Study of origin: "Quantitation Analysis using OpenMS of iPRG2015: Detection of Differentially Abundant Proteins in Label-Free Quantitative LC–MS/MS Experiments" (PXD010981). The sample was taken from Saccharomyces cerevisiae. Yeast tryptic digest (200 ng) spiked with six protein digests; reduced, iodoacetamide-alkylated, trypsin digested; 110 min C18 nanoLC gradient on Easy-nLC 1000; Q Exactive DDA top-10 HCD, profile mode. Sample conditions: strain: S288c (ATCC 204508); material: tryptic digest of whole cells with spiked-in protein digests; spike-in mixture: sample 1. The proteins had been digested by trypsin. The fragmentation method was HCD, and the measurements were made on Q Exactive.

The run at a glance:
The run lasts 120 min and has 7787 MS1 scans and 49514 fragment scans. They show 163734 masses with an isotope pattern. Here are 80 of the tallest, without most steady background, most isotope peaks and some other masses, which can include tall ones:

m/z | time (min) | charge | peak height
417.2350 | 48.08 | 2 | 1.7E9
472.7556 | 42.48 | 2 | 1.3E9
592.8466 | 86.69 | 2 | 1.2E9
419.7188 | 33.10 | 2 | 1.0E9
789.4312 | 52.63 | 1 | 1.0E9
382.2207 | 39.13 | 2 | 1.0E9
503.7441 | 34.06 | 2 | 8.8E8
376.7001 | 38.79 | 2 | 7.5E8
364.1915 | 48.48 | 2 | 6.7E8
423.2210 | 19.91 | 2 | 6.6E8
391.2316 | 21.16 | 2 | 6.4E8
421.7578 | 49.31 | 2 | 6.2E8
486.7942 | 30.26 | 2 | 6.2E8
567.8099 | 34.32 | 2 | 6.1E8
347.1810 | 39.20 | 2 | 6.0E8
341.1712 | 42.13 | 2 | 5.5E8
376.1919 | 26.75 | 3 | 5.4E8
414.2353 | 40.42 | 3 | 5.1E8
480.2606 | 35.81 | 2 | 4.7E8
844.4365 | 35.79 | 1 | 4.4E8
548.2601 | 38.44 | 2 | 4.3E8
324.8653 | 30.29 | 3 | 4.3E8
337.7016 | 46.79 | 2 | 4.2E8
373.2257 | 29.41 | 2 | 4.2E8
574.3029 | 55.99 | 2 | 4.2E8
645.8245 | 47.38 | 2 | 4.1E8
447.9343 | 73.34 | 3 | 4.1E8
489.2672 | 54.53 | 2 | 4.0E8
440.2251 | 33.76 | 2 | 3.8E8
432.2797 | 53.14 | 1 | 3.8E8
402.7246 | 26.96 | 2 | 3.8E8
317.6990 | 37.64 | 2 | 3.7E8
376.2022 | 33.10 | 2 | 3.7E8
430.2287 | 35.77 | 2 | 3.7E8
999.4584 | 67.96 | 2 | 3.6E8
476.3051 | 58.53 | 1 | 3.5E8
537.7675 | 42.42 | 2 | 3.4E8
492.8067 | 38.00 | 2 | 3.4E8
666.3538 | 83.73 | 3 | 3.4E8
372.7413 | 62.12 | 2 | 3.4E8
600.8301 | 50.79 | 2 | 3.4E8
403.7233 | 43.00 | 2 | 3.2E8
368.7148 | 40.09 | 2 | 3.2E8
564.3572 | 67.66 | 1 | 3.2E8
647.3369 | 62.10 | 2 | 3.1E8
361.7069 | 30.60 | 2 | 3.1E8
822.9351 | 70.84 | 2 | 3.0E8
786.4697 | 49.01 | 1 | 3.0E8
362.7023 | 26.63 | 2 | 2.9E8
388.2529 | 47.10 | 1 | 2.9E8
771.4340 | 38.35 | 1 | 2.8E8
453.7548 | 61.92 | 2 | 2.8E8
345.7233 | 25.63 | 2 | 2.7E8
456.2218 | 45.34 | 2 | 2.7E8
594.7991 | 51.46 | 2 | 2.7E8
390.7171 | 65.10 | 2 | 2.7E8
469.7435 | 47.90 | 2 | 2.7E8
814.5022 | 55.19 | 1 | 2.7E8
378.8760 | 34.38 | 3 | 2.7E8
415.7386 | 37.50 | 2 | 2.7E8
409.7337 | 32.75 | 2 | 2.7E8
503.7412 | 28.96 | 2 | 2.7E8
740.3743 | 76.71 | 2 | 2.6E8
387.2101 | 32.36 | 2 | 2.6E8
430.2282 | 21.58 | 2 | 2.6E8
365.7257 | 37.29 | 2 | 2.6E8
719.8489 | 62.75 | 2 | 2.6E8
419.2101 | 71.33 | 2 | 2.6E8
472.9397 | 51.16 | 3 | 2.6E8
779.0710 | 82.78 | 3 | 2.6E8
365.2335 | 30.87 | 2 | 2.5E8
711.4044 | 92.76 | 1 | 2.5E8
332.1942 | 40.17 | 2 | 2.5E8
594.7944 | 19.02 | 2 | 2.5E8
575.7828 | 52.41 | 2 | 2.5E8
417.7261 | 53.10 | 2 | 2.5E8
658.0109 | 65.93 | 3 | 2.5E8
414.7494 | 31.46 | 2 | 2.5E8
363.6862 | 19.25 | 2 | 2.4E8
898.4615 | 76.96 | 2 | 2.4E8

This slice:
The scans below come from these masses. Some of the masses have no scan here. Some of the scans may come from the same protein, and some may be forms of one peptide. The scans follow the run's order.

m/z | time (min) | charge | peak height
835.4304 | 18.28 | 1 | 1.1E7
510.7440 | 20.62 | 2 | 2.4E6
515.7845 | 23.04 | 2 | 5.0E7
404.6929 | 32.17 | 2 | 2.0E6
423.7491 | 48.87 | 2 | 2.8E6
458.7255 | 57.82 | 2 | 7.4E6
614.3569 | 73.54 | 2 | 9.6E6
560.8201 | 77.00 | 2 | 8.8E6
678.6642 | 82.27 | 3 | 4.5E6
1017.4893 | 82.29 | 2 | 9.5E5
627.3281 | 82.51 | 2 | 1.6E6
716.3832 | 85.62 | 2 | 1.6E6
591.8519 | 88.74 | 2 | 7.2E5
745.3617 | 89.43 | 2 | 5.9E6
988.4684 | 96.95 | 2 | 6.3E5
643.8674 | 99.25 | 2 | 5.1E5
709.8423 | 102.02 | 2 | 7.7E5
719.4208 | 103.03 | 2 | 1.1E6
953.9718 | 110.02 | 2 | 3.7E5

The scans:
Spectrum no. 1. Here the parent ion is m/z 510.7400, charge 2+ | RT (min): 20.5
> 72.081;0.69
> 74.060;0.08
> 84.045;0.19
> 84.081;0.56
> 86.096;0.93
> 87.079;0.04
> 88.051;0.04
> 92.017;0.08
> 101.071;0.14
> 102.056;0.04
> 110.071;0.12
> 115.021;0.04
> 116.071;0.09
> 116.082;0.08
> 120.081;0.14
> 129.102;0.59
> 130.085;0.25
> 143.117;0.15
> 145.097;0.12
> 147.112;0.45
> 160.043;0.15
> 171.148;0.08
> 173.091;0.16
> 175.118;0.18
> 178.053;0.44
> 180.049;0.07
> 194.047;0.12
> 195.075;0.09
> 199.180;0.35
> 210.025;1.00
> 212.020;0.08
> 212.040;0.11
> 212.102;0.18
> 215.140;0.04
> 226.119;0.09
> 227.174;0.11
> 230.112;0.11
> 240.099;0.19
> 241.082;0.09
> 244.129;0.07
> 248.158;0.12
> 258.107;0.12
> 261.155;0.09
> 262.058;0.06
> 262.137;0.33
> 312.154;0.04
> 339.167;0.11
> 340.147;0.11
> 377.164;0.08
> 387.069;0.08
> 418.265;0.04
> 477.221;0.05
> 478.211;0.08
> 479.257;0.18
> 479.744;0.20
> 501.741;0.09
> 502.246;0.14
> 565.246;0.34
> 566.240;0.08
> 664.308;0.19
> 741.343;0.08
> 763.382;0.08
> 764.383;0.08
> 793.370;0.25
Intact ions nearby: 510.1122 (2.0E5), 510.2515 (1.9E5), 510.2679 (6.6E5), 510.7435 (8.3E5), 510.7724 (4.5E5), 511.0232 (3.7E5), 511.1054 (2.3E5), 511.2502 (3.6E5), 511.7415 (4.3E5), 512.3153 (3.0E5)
Match: QEVVSTDDK - confident, 99%
Marked peaks:
| m/z | ion |
|---|---|
| 72.081 | imm. V |
| 74.060 | imm. T |
| 84.045 | imm. E-18 |
| 84.081 | imm. K-17 |
| 101.071 | a1 |
| 102.056 | imm. E |
| 129.102 | y1-18 |
| 130.085 | y1-17 |
| 147.112 | y1 |
| 230.112 | a2 |
| 240.099 | b2-18 |
| 241.082 | b2-17 |
| 244.129 | y2-18 |
| 258.107 | b2 |
| 262.137 | y2 |
| 339.167 | b3-18 |
| 340.147 | b3-17 |
| 377.164 | y3 |
| 478.211 | y4 |
| 501.741 | precursor-18^2 |
| 565.246 | y5 |
| 664.308 | y6 |
| 741.343 | b7-18 |
| 763.382 | y7 |

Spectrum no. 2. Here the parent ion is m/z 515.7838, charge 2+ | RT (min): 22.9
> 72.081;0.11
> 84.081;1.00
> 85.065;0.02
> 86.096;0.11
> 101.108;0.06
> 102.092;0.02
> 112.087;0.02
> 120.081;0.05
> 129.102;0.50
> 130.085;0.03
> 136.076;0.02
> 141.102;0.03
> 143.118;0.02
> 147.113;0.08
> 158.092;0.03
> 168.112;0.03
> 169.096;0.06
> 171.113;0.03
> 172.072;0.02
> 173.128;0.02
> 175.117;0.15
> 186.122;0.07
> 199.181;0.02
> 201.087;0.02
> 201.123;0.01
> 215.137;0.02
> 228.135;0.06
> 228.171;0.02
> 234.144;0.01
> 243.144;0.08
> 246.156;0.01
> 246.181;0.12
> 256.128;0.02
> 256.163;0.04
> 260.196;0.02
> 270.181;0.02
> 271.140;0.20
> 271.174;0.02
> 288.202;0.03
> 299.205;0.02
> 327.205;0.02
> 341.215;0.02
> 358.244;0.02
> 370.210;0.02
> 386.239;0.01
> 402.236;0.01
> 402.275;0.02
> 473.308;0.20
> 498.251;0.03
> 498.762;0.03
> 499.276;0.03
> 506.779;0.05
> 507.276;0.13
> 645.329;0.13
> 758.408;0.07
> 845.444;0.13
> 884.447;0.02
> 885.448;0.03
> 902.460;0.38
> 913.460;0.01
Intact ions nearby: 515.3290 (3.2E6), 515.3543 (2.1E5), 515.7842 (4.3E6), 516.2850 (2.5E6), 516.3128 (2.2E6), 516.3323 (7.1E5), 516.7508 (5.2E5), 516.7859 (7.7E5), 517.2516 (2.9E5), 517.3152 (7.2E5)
Match: KGSLENNIR - confident, 99%
Marked peaks:
| m/z | ion |
|---|---|
| 84.081 | imm. K-17 |
| 86.096 | imm. L/I |
| 101.108 | a1 |
| 112.087 | imm. R-17 |
| 158.092 | y1-17 |
| 168.112 | b2-18 |
| 169.096 | b2-17 |
| 175.117 | y1 |
| 186.122 | b2 |
| 256.128 | b3-17 |
| 271.174 | y2-17 |
| 288.202 | y2 |
| 358.244 | a4 |
| 386.239 | b4 |
| 402.236 | y3 |
| 498.251 | b5-17 |
| 506.779 | precursor-18^2 |
| 507.276 | precursor-17^2 |
| 645.329 | y5 |
| 758.408 | y6 |
| 845.444 | y7 |
| 884.447 | y8-18 |
| 885.448 | y8-17 |
| 902.460 | y8 |

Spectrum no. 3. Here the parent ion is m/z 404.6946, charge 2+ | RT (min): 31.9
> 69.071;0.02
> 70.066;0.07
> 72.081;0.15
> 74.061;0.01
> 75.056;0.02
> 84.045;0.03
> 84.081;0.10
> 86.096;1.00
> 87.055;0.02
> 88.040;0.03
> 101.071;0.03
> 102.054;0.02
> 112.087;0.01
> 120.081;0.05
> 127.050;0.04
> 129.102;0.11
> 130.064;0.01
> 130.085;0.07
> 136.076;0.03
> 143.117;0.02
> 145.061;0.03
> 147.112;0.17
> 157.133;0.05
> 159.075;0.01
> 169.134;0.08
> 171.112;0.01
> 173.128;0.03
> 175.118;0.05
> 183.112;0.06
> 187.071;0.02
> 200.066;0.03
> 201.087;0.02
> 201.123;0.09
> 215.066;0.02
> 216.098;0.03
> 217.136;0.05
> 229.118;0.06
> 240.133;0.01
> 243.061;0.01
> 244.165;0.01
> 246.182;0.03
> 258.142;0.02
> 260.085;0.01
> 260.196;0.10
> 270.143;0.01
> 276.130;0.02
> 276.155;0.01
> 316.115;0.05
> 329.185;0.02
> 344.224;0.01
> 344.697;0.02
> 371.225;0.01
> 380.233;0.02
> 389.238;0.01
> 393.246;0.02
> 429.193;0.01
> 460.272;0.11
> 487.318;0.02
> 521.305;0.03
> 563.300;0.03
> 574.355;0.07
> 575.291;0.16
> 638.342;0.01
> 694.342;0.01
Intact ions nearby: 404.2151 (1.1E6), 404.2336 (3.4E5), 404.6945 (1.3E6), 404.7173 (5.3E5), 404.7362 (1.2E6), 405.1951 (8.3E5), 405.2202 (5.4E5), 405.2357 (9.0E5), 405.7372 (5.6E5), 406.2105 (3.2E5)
Match: [+57.0215]-DDGAFVK - possible, 45%
Marked peaks:
| m/z | ion |
|---|---|
| 72.081 | imm. V |
| 84.081 | imm. K-17 |
| 88.040 | imm. D |
| 120.081 | imm. F |
| 129.102 | y1-18 |
| 130.085 | y1-17 |
| 145.061 | a1 |
| 147.112 | y1 |
| 246.182 | y2 |
| 260.085 | a2 |
| 393.246 | y3 |
| 521.305 | y5 |

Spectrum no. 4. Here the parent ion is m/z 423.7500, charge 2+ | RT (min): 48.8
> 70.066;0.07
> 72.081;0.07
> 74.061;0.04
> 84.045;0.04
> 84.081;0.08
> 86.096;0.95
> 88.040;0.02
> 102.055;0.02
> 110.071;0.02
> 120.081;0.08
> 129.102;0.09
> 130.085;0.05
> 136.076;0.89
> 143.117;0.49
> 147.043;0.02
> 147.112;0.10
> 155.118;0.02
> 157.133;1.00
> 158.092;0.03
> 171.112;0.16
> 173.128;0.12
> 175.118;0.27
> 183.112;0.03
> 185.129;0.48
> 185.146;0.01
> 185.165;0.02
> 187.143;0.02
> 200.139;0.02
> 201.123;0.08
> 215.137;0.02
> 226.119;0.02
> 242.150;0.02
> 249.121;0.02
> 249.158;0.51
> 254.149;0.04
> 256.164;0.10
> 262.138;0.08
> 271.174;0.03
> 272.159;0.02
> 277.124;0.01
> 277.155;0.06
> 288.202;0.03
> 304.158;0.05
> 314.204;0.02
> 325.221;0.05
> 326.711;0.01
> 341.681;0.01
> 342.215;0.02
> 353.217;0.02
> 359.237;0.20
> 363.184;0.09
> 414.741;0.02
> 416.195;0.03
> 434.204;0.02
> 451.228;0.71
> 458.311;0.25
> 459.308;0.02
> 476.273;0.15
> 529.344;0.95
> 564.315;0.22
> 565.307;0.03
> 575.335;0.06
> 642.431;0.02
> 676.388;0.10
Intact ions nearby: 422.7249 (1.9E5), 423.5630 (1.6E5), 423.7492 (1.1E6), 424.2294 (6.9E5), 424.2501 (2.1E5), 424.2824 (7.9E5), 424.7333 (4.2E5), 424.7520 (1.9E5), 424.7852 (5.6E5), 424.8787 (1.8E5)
Match: GLTVLTDK - confident, 99%
Marked peaks:
| m/z | ion |
|---|---|
| 72.081 | imm. V |
| 74.061 | imm. T |
| 84.081 | imm. K-17 |
| 86.096 | imm. L/I |
| 88.040 | imm. D |
| 129.102 | y1-18 |
| 130.085 | y1-17 |
| 143.117 | a2 |
| 147.112 | y1 |
| 171.112 | b2 |
| 254.149 | b3-18 |
| 262.138 | y2 |
| 272.159 | b3 |
| 314.204 | internal-LTV |
| 353.217 | b4-18 |
| 363.184 | y3 |
| 414.741 | precursor-18^2 |
| 476.273 | y4 |
| 575.335 | y5 |
| 676.388 | y6 |

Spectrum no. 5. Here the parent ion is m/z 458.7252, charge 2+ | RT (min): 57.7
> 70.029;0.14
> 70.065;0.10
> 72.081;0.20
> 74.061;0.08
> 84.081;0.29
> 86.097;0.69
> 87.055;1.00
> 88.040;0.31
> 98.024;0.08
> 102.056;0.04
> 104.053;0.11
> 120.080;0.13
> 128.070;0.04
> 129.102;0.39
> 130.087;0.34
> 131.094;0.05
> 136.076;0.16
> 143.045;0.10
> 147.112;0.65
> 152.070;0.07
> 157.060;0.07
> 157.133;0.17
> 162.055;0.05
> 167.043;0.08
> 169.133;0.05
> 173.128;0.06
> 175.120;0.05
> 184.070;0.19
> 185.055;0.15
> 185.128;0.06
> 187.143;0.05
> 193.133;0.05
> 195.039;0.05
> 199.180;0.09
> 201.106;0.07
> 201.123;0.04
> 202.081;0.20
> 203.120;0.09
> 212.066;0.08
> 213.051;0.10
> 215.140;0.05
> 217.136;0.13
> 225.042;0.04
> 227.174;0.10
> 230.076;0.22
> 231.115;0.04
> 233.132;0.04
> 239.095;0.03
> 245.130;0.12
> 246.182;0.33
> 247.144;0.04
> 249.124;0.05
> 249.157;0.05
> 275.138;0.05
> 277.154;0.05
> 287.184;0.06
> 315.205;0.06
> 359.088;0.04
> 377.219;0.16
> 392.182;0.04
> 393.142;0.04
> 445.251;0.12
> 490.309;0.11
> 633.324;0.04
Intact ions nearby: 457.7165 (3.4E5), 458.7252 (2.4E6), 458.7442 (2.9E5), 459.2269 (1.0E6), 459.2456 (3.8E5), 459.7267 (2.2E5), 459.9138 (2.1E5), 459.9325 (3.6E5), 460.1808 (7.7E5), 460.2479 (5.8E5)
Match: not identified

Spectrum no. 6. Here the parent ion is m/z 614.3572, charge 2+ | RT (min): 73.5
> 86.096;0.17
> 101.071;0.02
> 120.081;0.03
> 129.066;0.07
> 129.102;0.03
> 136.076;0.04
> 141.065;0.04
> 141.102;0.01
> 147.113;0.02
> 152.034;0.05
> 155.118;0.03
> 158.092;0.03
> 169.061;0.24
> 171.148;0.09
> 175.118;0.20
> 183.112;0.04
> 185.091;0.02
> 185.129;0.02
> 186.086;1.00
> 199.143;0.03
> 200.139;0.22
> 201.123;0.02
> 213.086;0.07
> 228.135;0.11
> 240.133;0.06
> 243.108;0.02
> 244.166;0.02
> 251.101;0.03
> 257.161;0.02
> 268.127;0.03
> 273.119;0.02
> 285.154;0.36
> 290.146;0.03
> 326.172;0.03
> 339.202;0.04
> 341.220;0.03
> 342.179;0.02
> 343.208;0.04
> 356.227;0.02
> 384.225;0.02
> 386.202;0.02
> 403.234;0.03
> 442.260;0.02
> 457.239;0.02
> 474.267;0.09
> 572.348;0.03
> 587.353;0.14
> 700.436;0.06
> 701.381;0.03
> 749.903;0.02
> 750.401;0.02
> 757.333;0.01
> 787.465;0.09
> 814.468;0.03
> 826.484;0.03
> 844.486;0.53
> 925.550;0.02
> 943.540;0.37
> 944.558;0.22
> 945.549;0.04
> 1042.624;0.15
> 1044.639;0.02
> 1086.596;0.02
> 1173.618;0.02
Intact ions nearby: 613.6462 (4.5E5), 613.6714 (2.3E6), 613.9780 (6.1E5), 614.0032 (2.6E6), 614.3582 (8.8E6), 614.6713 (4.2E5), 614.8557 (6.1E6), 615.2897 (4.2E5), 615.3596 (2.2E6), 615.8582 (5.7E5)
Match: GQVVGSIIALDR - confident, 99%
Marked peaks:
| m/z | ion |
|---|---|
| 86.096 | imm. L/I |
| 101.071 | imm. Q |
| 158.092 | a2 |
| 169.061 | b2-17 |
| 171.148 | internal-VV-28 |
| 175.118 | y1 |
| 183.112 | internal-SI-18 |
| 185.129 | internal-IA |
| 186.086 | b2 |
| 199.143 | internal-VV |
| 200.139 | internal-QV-28 |
| 201.123 | internal-SI |
| 228.135 | internal-QV |
| 257.161 | a3 |
| 268.127 | b3-17 |
| 273.119 | y2-17 |
| 285.154 | b3 |
| 290.146 | y2 |
| 356.227 | a4 |
| 384.225 | b4 |
| 386.202 | y3-17 |
| 403.234 | y3 |
| 457.239 | y4-17 |
| 474.267 | y4 |
| 587.353 | y5 |
| 700.436 | y6 |
| 787.465 | y7 |
| 826.484 | y8-18 |
| 844.486 | y8 |
| 925.550 | y9-18 |
| 943.540 | y9 |
| 1042.624 | y10 |

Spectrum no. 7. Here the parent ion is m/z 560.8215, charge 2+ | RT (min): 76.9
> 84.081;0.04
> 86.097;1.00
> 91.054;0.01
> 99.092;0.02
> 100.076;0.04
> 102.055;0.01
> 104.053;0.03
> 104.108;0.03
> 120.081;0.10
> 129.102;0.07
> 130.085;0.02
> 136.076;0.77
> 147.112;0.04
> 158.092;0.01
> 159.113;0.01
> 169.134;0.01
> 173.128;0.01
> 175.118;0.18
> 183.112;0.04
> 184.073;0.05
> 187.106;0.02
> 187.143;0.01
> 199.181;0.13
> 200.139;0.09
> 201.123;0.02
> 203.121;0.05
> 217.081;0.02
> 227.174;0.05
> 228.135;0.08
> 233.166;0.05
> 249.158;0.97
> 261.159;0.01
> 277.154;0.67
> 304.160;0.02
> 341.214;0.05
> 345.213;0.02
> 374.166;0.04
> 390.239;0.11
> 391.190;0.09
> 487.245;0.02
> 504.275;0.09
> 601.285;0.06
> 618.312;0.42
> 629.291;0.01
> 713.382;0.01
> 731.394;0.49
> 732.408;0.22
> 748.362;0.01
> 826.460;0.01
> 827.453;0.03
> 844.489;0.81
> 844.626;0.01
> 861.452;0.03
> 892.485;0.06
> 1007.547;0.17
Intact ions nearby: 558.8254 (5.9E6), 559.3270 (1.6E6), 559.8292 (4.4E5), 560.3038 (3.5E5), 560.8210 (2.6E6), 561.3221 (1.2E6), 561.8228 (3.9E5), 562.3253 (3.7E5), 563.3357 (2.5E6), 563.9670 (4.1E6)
Match: IYLINLSER - confident, 99%
Marked peaks:
| m/z | ion |
|---|---|
| 86.097 | imm. L/I |
| 102.055 | imm. E |
| 136.076 | imm. Y |
| 158.092 | y1-17 |
| 173.128 | internal-LS-28 |
| 175.118 | y1 |
| 183.112 | internal-LS-18 |
| 199.181 | internal-LI-28 |
| 200.139 | internal-IN-28 |
| 201.123 | internal-LS |
| 217.081 | internal-SE |
| 227.174 | internal-LI |
| 228.135 | internal-IN |
| 249.158 | a2 |
| 277.154 | b2 |
| 304.160 | y2 |
| 341.214 | internal-LIN |
| 374.166 | y3-17 |
| 390.239 | b3 |
| 391.190 | y3 |
| 487.245 | y4-17 |
| 504.275 | y4 |
| 601.285 | y5-17 |
| 618.312 | y5 |
| 713.382 | y6-18 |
| 731.394 | y6 |
| 826.460 | y7-18 |
| 827.453 | y7-17 |
| 844.489 | y7 |
| 1007.547 | y8 |

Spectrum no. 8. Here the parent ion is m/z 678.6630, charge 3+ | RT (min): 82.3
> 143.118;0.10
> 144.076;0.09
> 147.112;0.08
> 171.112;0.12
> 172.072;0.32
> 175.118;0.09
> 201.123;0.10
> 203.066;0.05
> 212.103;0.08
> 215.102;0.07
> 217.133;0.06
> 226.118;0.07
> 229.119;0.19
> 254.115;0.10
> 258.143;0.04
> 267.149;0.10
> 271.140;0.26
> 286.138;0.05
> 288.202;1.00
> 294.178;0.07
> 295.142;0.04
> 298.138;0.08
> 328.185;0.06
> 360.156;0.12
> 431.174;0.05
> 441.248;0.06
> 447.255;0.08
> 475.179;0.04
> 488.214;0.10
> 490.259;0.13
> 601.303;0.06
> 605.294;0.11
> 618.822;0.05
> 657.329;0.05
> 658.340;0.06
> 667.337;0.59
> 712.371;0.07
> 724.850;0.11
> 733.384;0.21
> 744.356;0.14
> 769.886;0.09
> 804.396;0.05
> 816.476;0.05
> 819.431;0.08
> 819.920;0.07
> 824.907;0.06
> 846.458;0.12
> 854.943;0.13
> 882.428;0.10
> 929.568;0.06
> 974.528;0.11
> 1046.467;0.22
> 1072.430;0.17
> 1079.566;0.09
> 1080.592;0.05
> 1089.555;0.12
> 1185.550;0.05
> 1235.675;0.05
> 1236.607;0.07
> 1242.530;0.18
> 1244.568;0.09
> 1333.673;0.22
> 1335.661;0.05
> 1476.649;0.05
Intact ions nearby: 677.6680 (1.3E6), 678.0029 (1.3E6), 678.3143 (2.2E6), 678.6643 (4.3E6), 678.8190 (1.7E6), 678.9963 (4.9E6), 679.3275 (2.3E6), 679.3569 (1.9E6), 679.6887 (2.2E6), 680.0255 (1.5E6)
Match: NGVDSLDPFDQIKDSDIR - confident, 99%
Marked peaks:
| m/z | ion |
|---|---|
| 144.076 | a2 |
| 172.072 | b2 |
| 175.118 | y1 |
| 201.123 | internal-SL |
| 203.066 | internal-DS |
| 215.102 | internal-VD |
| 229.119 | internal-LD |
| 254.115 | b3-17 |
| 271.140 | b3 |
| 288.202 | y2 |
| 360.156 | internal-DPF |
| 431.174 | internal-DSLD |
| 475.179 | internal-DPFD |
| 488.214 | internal-PFDQ |
| 490.259 | y4 |
| 605.294 | y5 |
| 618.822 | y10^2 |
| 658.340 | y11-18^2 |
| 667.337 | y11^2 |
| 724.850 | y12^2 |
| 733.384 | y6 |
| 824.907 | y14^2 |
| 846.458 | y7 |
| 882.428 | y15^2 |
| 974.528 | y8 |
| 1089.555 | y9 |
| 1236.607 | y10 |
| 1333.673 | y11 |

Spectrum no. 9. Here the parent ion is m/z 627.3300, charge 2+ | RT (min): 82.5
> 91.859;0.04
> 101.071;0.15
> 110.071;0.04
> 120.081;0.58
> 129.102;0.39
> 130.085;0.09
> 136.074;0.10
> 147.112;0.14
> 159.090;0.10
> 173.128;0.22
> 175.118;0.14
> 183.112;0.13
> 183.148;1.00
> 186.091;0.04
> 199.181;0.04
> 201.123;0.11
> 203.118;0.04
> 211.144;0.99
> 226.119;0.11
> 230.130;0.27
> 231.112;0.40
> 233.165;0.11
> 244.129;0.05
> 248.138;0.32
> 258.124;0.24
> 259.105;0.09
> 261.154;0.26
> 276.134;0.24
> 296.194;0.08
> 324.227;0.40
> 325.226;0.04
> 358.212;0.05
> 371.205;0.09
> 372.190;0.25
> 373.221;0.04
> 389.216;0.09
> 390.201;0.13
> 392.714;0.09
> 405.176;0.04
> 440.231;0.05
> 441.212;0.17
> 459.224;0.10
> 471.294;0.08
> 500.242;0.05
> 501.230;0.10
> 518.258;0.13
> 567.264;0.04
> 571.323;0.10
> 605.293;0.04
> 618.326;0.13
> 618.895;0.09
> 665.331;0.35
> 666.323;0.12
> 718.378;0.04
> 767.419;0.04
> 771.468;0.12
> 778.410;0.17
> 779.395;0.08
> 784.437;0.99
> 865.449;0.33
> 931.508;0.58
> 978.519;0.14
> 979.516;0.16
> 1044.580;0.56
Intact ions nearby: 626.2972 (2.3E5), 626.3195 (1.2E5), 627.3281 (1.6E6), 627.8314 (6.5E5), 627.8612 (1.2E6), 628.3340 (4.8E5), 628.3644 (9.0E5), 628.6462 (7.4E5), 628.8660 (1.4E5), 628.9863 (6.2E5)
Match: QFLSLFQENK - confident, 99%
Marked peaks:
| m/z | ion |
|---|---|
| 101.071 | a1 |
| 120.081 | imm. F |
| 129.102 | y1-18 |
| 130.085 | y1-17 |
| 147.112 | y1 |
| 244.129 | y2-17 |
| 248.138 | a2 |
| 258.124 | b2-18 |
| 259.105 | b2-17 |
| 261.154 | y2 |
| 276.134 | b2 |
| 371.205 | b3-18 |
| 372.190 | b3-17 |
| 389.216 | b3 |
| 390.201 | y3 |
| 405.176 | internal-FQE |
| 459.224 | b4-17 |
| 500.242 | y4-18 |
| 501.230 | y4-17 |
| 518.258 | y4 |
| 571.323 | b5-18 |
| 618.326 | precursor-18^2 |
| 665.331 | y5 |
| 718.378 | b6-18 |
| 778.410 | y6 |
| 865.449 | y7 |
| 978.519 | y8 |
| 979.516 | y8 13C |

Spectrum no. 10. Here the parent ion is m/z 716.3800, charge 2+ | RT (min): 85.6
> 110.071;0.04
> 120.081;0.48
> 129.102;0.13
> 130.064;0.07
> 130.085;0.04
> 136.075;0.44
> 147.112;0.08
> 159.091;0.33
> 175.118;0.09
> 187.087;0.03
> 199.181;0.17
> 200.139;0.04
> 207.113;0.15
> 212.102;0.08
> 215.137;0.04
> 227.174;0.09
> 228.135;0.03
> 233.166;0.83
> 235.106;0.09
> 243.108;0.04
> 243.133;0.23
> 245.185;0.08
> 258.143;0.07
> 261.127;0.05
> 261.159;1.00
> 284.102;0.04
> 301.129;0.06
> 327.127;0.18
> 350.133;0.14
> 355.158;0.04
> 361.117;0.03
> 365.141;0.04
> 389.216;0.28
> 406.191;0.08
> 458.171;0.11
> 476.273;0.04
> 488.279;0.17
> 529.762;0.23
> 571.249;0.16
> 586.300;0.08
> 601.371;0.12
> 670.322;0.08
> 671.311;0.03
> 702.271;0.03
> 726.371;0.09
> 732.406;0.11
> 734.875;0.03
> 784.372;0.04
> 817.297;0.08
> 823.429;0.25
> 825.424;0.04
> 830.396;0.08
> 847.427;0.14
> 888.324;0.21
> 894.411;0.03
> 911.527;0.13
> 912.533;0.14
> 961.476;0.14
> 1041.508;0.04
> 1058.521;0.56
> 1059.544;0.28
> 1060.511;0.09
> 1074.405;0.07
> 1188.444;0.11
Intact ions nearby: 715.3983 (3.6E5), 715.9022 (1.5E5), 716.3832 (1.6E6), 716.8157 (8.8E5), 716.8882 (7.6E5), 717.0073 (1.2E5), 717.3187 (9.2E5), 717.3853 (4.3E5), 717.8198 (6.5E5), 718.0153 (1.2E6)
Match: LFLPNDMLVNQK - probable, 90%
Marked peaks:
| m/z | ion |
|---|---|
| 120.081 | imm. F |
| 129.102 | y1-18 |
| 130.085 | y1-17 |
| 147.112 | y1 |
| 212.102 | internal-PN |
| 233.166 | a2 |
| 243.108 | internal-NQ |
| 258.143 | y2-17 |
| 261.159 | b2 |
| 327.127 | internal-PND |
| 361.117 | internal-NDM |
| 389.216 | y3 |
| 458.171 | internal-PNDM |
| 488.279 | y4 |
| 529.762 | y9^2 |
| 571.249 | internal-PNDML |
| 586.300 | y10^2 |
| 601.371 | y5 |
| 670.322 | internal-PNDMLV |
| 732.406 | y6 |
| 830.396 | y7-17 |
| 847.427 | y7 |
| 961.476 | y8 |
| 1041.508 | y9-17 |
| 1058.521 | y9 |

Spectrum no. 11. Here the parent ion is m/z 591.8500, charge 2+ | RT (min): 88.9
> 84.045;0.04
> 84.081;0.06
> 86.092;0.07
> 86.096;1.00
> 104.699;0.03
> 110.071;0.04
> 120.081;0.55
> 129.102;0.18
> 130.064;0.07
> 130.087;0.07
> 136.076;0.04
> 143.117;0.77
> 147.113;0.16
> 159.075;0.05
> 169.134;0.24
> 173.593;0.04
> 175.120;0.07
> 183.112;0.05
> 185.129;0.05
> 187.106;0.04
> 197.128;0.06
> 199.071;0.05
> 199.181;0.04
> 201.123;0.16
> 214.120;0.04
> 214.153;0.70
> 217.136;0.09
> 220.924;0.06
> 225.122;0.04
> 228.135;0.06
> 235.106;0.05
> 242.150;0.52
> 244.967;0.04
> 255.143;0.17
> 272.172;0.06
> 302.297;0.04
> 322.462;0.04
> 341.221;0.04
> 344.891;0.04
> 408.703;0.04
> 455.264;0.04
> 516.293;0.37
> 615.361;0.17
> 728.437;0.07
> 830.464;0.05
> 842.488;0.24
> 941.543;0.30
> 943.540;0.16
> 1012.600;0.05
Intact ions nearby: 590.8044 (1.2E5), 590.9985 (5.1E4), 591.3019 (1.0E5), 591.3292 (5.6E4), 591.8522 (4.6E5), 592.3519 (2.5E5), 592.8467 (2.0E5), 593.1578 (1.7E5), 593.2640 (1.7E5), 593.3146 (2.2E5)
Match: LQVNKLQSPR - probable, 95%
Marked peaks:
| m/z | ion |
|---|---|
| 84.045 | imm. Q-17 |
| 84.081 | imm. K-17 |
| 86.096 | imm. L/I |
| 175.120 | y1 |
| 214.120 | internal-VN |
| 214.153 | a2 |
| 225.122 | b2-17 |
| 228.135 | internal-QV |
| 242.150 | b2 |
| 255.143 | y2-17 |
| 272.172 | y2 |
| 341.221 | b3 |
| 455.264 | b4 |
| 728.437 | y6 |
| 842.488 | y7 |
| 941.543 | y8 |

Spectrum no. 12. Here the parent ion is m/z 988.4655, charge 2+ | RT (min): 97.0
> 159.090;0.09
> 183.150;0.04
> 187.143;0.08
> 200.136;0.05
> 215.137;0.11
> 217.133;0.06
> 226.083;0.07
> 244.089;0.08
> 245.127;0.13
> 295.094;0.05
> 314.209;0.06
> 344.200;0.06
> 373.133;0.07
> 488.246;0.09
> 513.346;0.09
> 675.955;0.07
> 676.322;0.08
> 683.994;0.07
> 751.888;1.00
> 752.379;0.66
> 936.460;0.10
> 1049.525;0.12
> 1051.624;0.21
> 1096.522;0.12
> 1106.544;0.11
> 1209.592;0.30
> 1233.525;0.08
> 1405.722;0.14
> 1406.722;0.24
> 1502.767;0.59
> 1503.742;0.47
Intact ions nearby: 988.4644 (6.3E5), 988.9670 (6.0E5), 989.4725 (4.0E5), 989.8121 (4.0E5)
Match: QDETPPVLC[+57.0215]FLSTSPER - probable, 90%
Marked peaks:
| m/z | ion |
|---|---|
| 226.083 | b2-18 |
| 244.089 | b2 |
| 373.133 | b3 |
| 488.246 | y4 |
| 676.322 | y6 |
| 751.888 | y13^2 |
| 936.460 | y8 |
| 1096.522 | y9 |
| 1209.592 | y10 |
| 1405.722 | y12 |
| 1502.767 | y13 |

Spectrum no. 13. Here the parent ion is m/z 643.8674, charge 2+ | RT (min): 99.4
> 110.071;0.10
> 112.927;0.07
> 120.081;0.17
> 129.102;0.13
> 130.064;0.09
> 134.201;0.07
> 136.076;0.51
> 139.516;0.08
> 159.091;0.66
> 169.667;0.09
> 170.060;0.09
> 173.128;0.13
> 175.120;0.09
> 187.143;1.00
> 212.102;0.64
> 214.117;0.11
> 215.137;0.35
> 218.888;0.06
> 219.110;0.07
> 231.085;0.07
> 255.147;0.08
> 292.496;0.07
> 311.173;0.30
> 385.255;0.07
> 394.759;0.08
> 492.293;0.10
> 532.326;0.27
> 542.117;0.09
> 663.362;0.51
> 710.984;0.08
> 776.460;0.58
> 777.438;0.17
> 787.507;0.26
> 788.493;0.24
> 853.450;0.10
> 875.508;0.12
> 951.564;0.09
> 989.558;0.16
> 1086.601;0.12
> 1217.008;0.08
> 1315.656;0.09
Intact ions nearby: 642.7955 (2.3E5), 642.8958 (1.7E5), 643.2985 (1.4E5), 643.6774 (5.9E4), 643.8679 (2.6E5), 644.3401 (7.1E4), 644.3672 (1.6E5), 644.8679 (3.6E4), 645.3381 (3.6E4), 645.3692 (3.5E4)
Match: LSPNVIMFLPR - confident, 99%
Marked peaks:
| m/z | ion |
|---|---|
| 120.081 | imm. F |
| 173.128 | a2 |
| 175.120 | y1 |
| 255.147 | y2-17 |
| 311.173 | internal-PNV |
| 385.255 | y3 |
| 532.326 | y4 |
| 663.362 | y5 |
| 776.460 | y6 |
| 875.508 | y7 |
| 989.558 | y8 |
| 1086.601 | y9 |

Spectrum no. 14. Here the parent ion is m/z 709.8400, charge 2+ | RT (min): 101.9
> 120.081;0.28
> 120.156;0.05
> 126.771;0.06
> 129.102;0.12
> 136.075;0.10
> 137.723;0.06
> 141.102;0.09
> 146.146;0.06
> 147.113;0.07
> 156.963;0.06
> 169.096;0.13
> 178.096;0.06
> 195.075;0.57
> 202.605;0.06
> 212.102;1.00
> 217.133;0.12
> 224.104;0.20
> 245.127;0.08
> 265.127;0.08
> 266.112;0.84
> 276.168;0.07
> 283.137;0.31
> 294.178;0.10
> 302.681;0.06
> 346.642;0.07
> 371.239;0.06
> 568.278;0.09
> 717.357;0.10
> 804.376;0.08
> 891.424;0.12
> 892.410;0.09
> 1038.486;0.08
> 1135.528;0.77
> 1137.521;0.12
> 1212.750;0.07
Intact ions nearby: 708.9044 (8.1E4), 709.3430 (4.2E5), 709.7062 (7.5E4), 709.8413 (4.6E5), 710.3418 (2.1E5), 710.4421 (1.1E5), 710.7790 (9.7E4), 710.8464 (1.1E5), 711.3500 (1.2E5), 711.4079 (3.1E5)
Match: NPAPFSSFFEFK with an M+1 precursor - confident, 99%
Marked peaks:
| m/z | ion |
|---|---|
| 120.081 | imm. F |
| 129.102 | y1-18 |
| 141.102 | internal-PA-28 |
| 147.113 | y1 |
| 169.096 | internal-PA |
| 195.075 | b2-17 |
| 212.102 | b2 |
| 217.133 | internal-PF-28 |
| 245.127 | internal-PF |
| 265.127 | b3-18 |
| 266.112 | b3-17 |
| 276.168 | y2-18 |
| 283.137 | b3 |
| 294.178 | y2 |
| 568.278 | y9^2 |
| 717.357 | y5 |
| 804.376 | y6 |
| 891.424 | y7 |
| 1038.486 | y8 |
| 1135.528 | y9 |

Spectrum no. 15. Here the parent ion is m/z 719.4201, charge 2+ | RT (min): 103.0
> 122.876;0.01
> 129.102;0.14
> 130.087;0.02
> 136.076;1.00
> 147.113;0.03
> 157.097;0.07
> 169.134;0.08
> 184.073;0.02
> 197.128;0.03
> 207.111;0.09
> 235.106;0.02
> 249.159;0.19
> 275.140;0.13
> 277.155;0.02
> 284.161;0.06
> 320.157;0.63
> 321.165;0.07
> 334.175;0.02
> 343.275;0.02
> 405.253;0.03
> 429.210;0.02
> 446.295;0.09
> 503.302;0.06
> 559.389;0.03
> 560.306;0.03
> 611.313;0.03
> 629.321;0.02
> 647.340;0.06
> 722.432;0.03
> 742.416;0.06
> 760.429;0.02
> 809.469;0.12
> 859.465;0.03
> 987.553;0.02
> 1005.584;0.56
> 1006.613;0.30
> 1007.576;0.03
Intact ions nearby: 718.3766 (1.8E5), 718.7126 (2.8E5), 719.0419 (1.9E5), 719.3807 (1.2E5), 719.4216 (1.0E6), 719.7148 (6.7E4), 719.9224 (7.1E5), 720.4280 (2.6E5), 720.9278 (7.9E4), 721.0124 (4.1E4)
Match: GVYIPVSYLSLVK - confident, 99%
Marked peaks:
| m/z | ion |
|---|---|
| 129.102 | a2 |
| 130.087 | y1-17 |
| 136.076 | imm. Y |
| 147.113 | y1 |
| 157.097 | b2 |
| 169.134 | internal-PV-28 |
| 197.128 | internal-PV |
| 249.159 | internal-YI-28 |
| 277.155 | internal-YI |
| 284.161 | internal-PVS |
| 320.157 | b3 |
| 446.295 | y4 |
| 503.302 | y9^2 |
| 559.389 | y5 |
| 560.306 | internal-PVSYL |
| 647.340 | internal-PVSYLS |
| 722.432 | y6 |
| 809.469 | y7 |
| 1005.584 | y9 |

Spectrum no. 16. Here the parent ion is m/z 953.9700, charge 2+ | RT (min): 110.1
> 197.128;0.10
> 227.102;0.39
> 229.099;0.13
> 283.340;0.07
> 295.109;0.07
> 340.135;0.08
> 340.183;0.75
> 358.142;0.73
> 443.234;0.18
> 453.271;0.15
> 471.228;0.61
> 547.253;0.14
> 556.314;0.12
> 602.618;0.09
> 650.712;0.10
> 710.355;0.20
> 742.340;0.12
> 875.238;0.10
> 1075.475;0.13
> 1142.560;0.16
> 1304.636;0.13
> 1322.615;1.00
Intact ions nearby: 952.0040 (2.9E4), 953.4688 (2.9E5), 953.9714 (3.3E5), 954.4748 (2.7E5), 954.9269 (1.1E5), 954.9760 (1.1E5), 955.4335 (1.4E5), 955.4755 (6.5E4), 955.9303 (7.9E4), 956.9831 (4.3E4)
Match: not identified

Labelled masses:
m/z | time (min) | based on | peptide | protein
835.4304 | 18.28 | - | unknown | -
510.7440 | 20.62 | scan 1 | QEVVSTDDK | URA5
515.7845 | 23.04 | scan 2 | KGSLENNIR | RPL10
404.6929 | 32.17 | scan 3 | [+57.0215]-DDGAFVK (only a guess) | RPL10, if the peptide is right
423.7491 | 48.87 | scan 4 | GLTVLTDK | PCT1
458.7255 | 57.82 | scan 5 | unknown | -
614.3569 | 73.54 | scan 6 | GQVVGSIIALDR | URA5
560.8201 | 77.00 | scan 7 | IYLINLSER | OLA1
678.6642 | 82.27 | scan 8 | NGVDSLDPFDQIKDSDIR | VPS1
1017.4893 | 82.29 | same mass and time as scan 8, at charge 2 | NGVDSLDPFDQIKDSDIR | VPS1
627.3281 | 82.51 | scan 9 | QFLSLFQENK | EFM1
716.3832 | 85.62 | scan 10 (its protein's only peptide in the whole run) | LFLPNDMLVNQK | HIS2 (rests on one peptide)
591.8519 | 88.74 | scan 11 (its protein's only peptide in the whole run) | LQVNKLQSPR | HFM1 (rests on one peptide)
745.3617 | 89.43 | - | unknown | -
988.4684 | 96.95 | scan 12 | QDETPPVLC[+57.0215]FLSTSPER | ABZ1
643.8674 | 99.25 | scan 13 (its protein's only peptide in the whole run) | LSPNVIMFLPR | TGS1 (rests on one peptide)
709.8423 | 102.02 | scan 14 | NPAPFSSFFEFK with an M+1 precursor | ABZ1
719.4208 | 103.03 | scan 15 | GVYIPVSYLSLVK | ERG7
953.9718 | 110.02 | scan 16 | unknown | -

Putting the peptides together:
- Scans 1 and 6: 2 peptides of Orotate phosphoribosyltransferase 1 (URA5, P13298). These scans cover residues 153-173 of its 226 residues.
- Scans 12 and 14: 2 peptides of Aminodeoxychorismate synthase (ABZ1, P37254). These scans cover residues 548-559 and 565-581 of its 787 residues.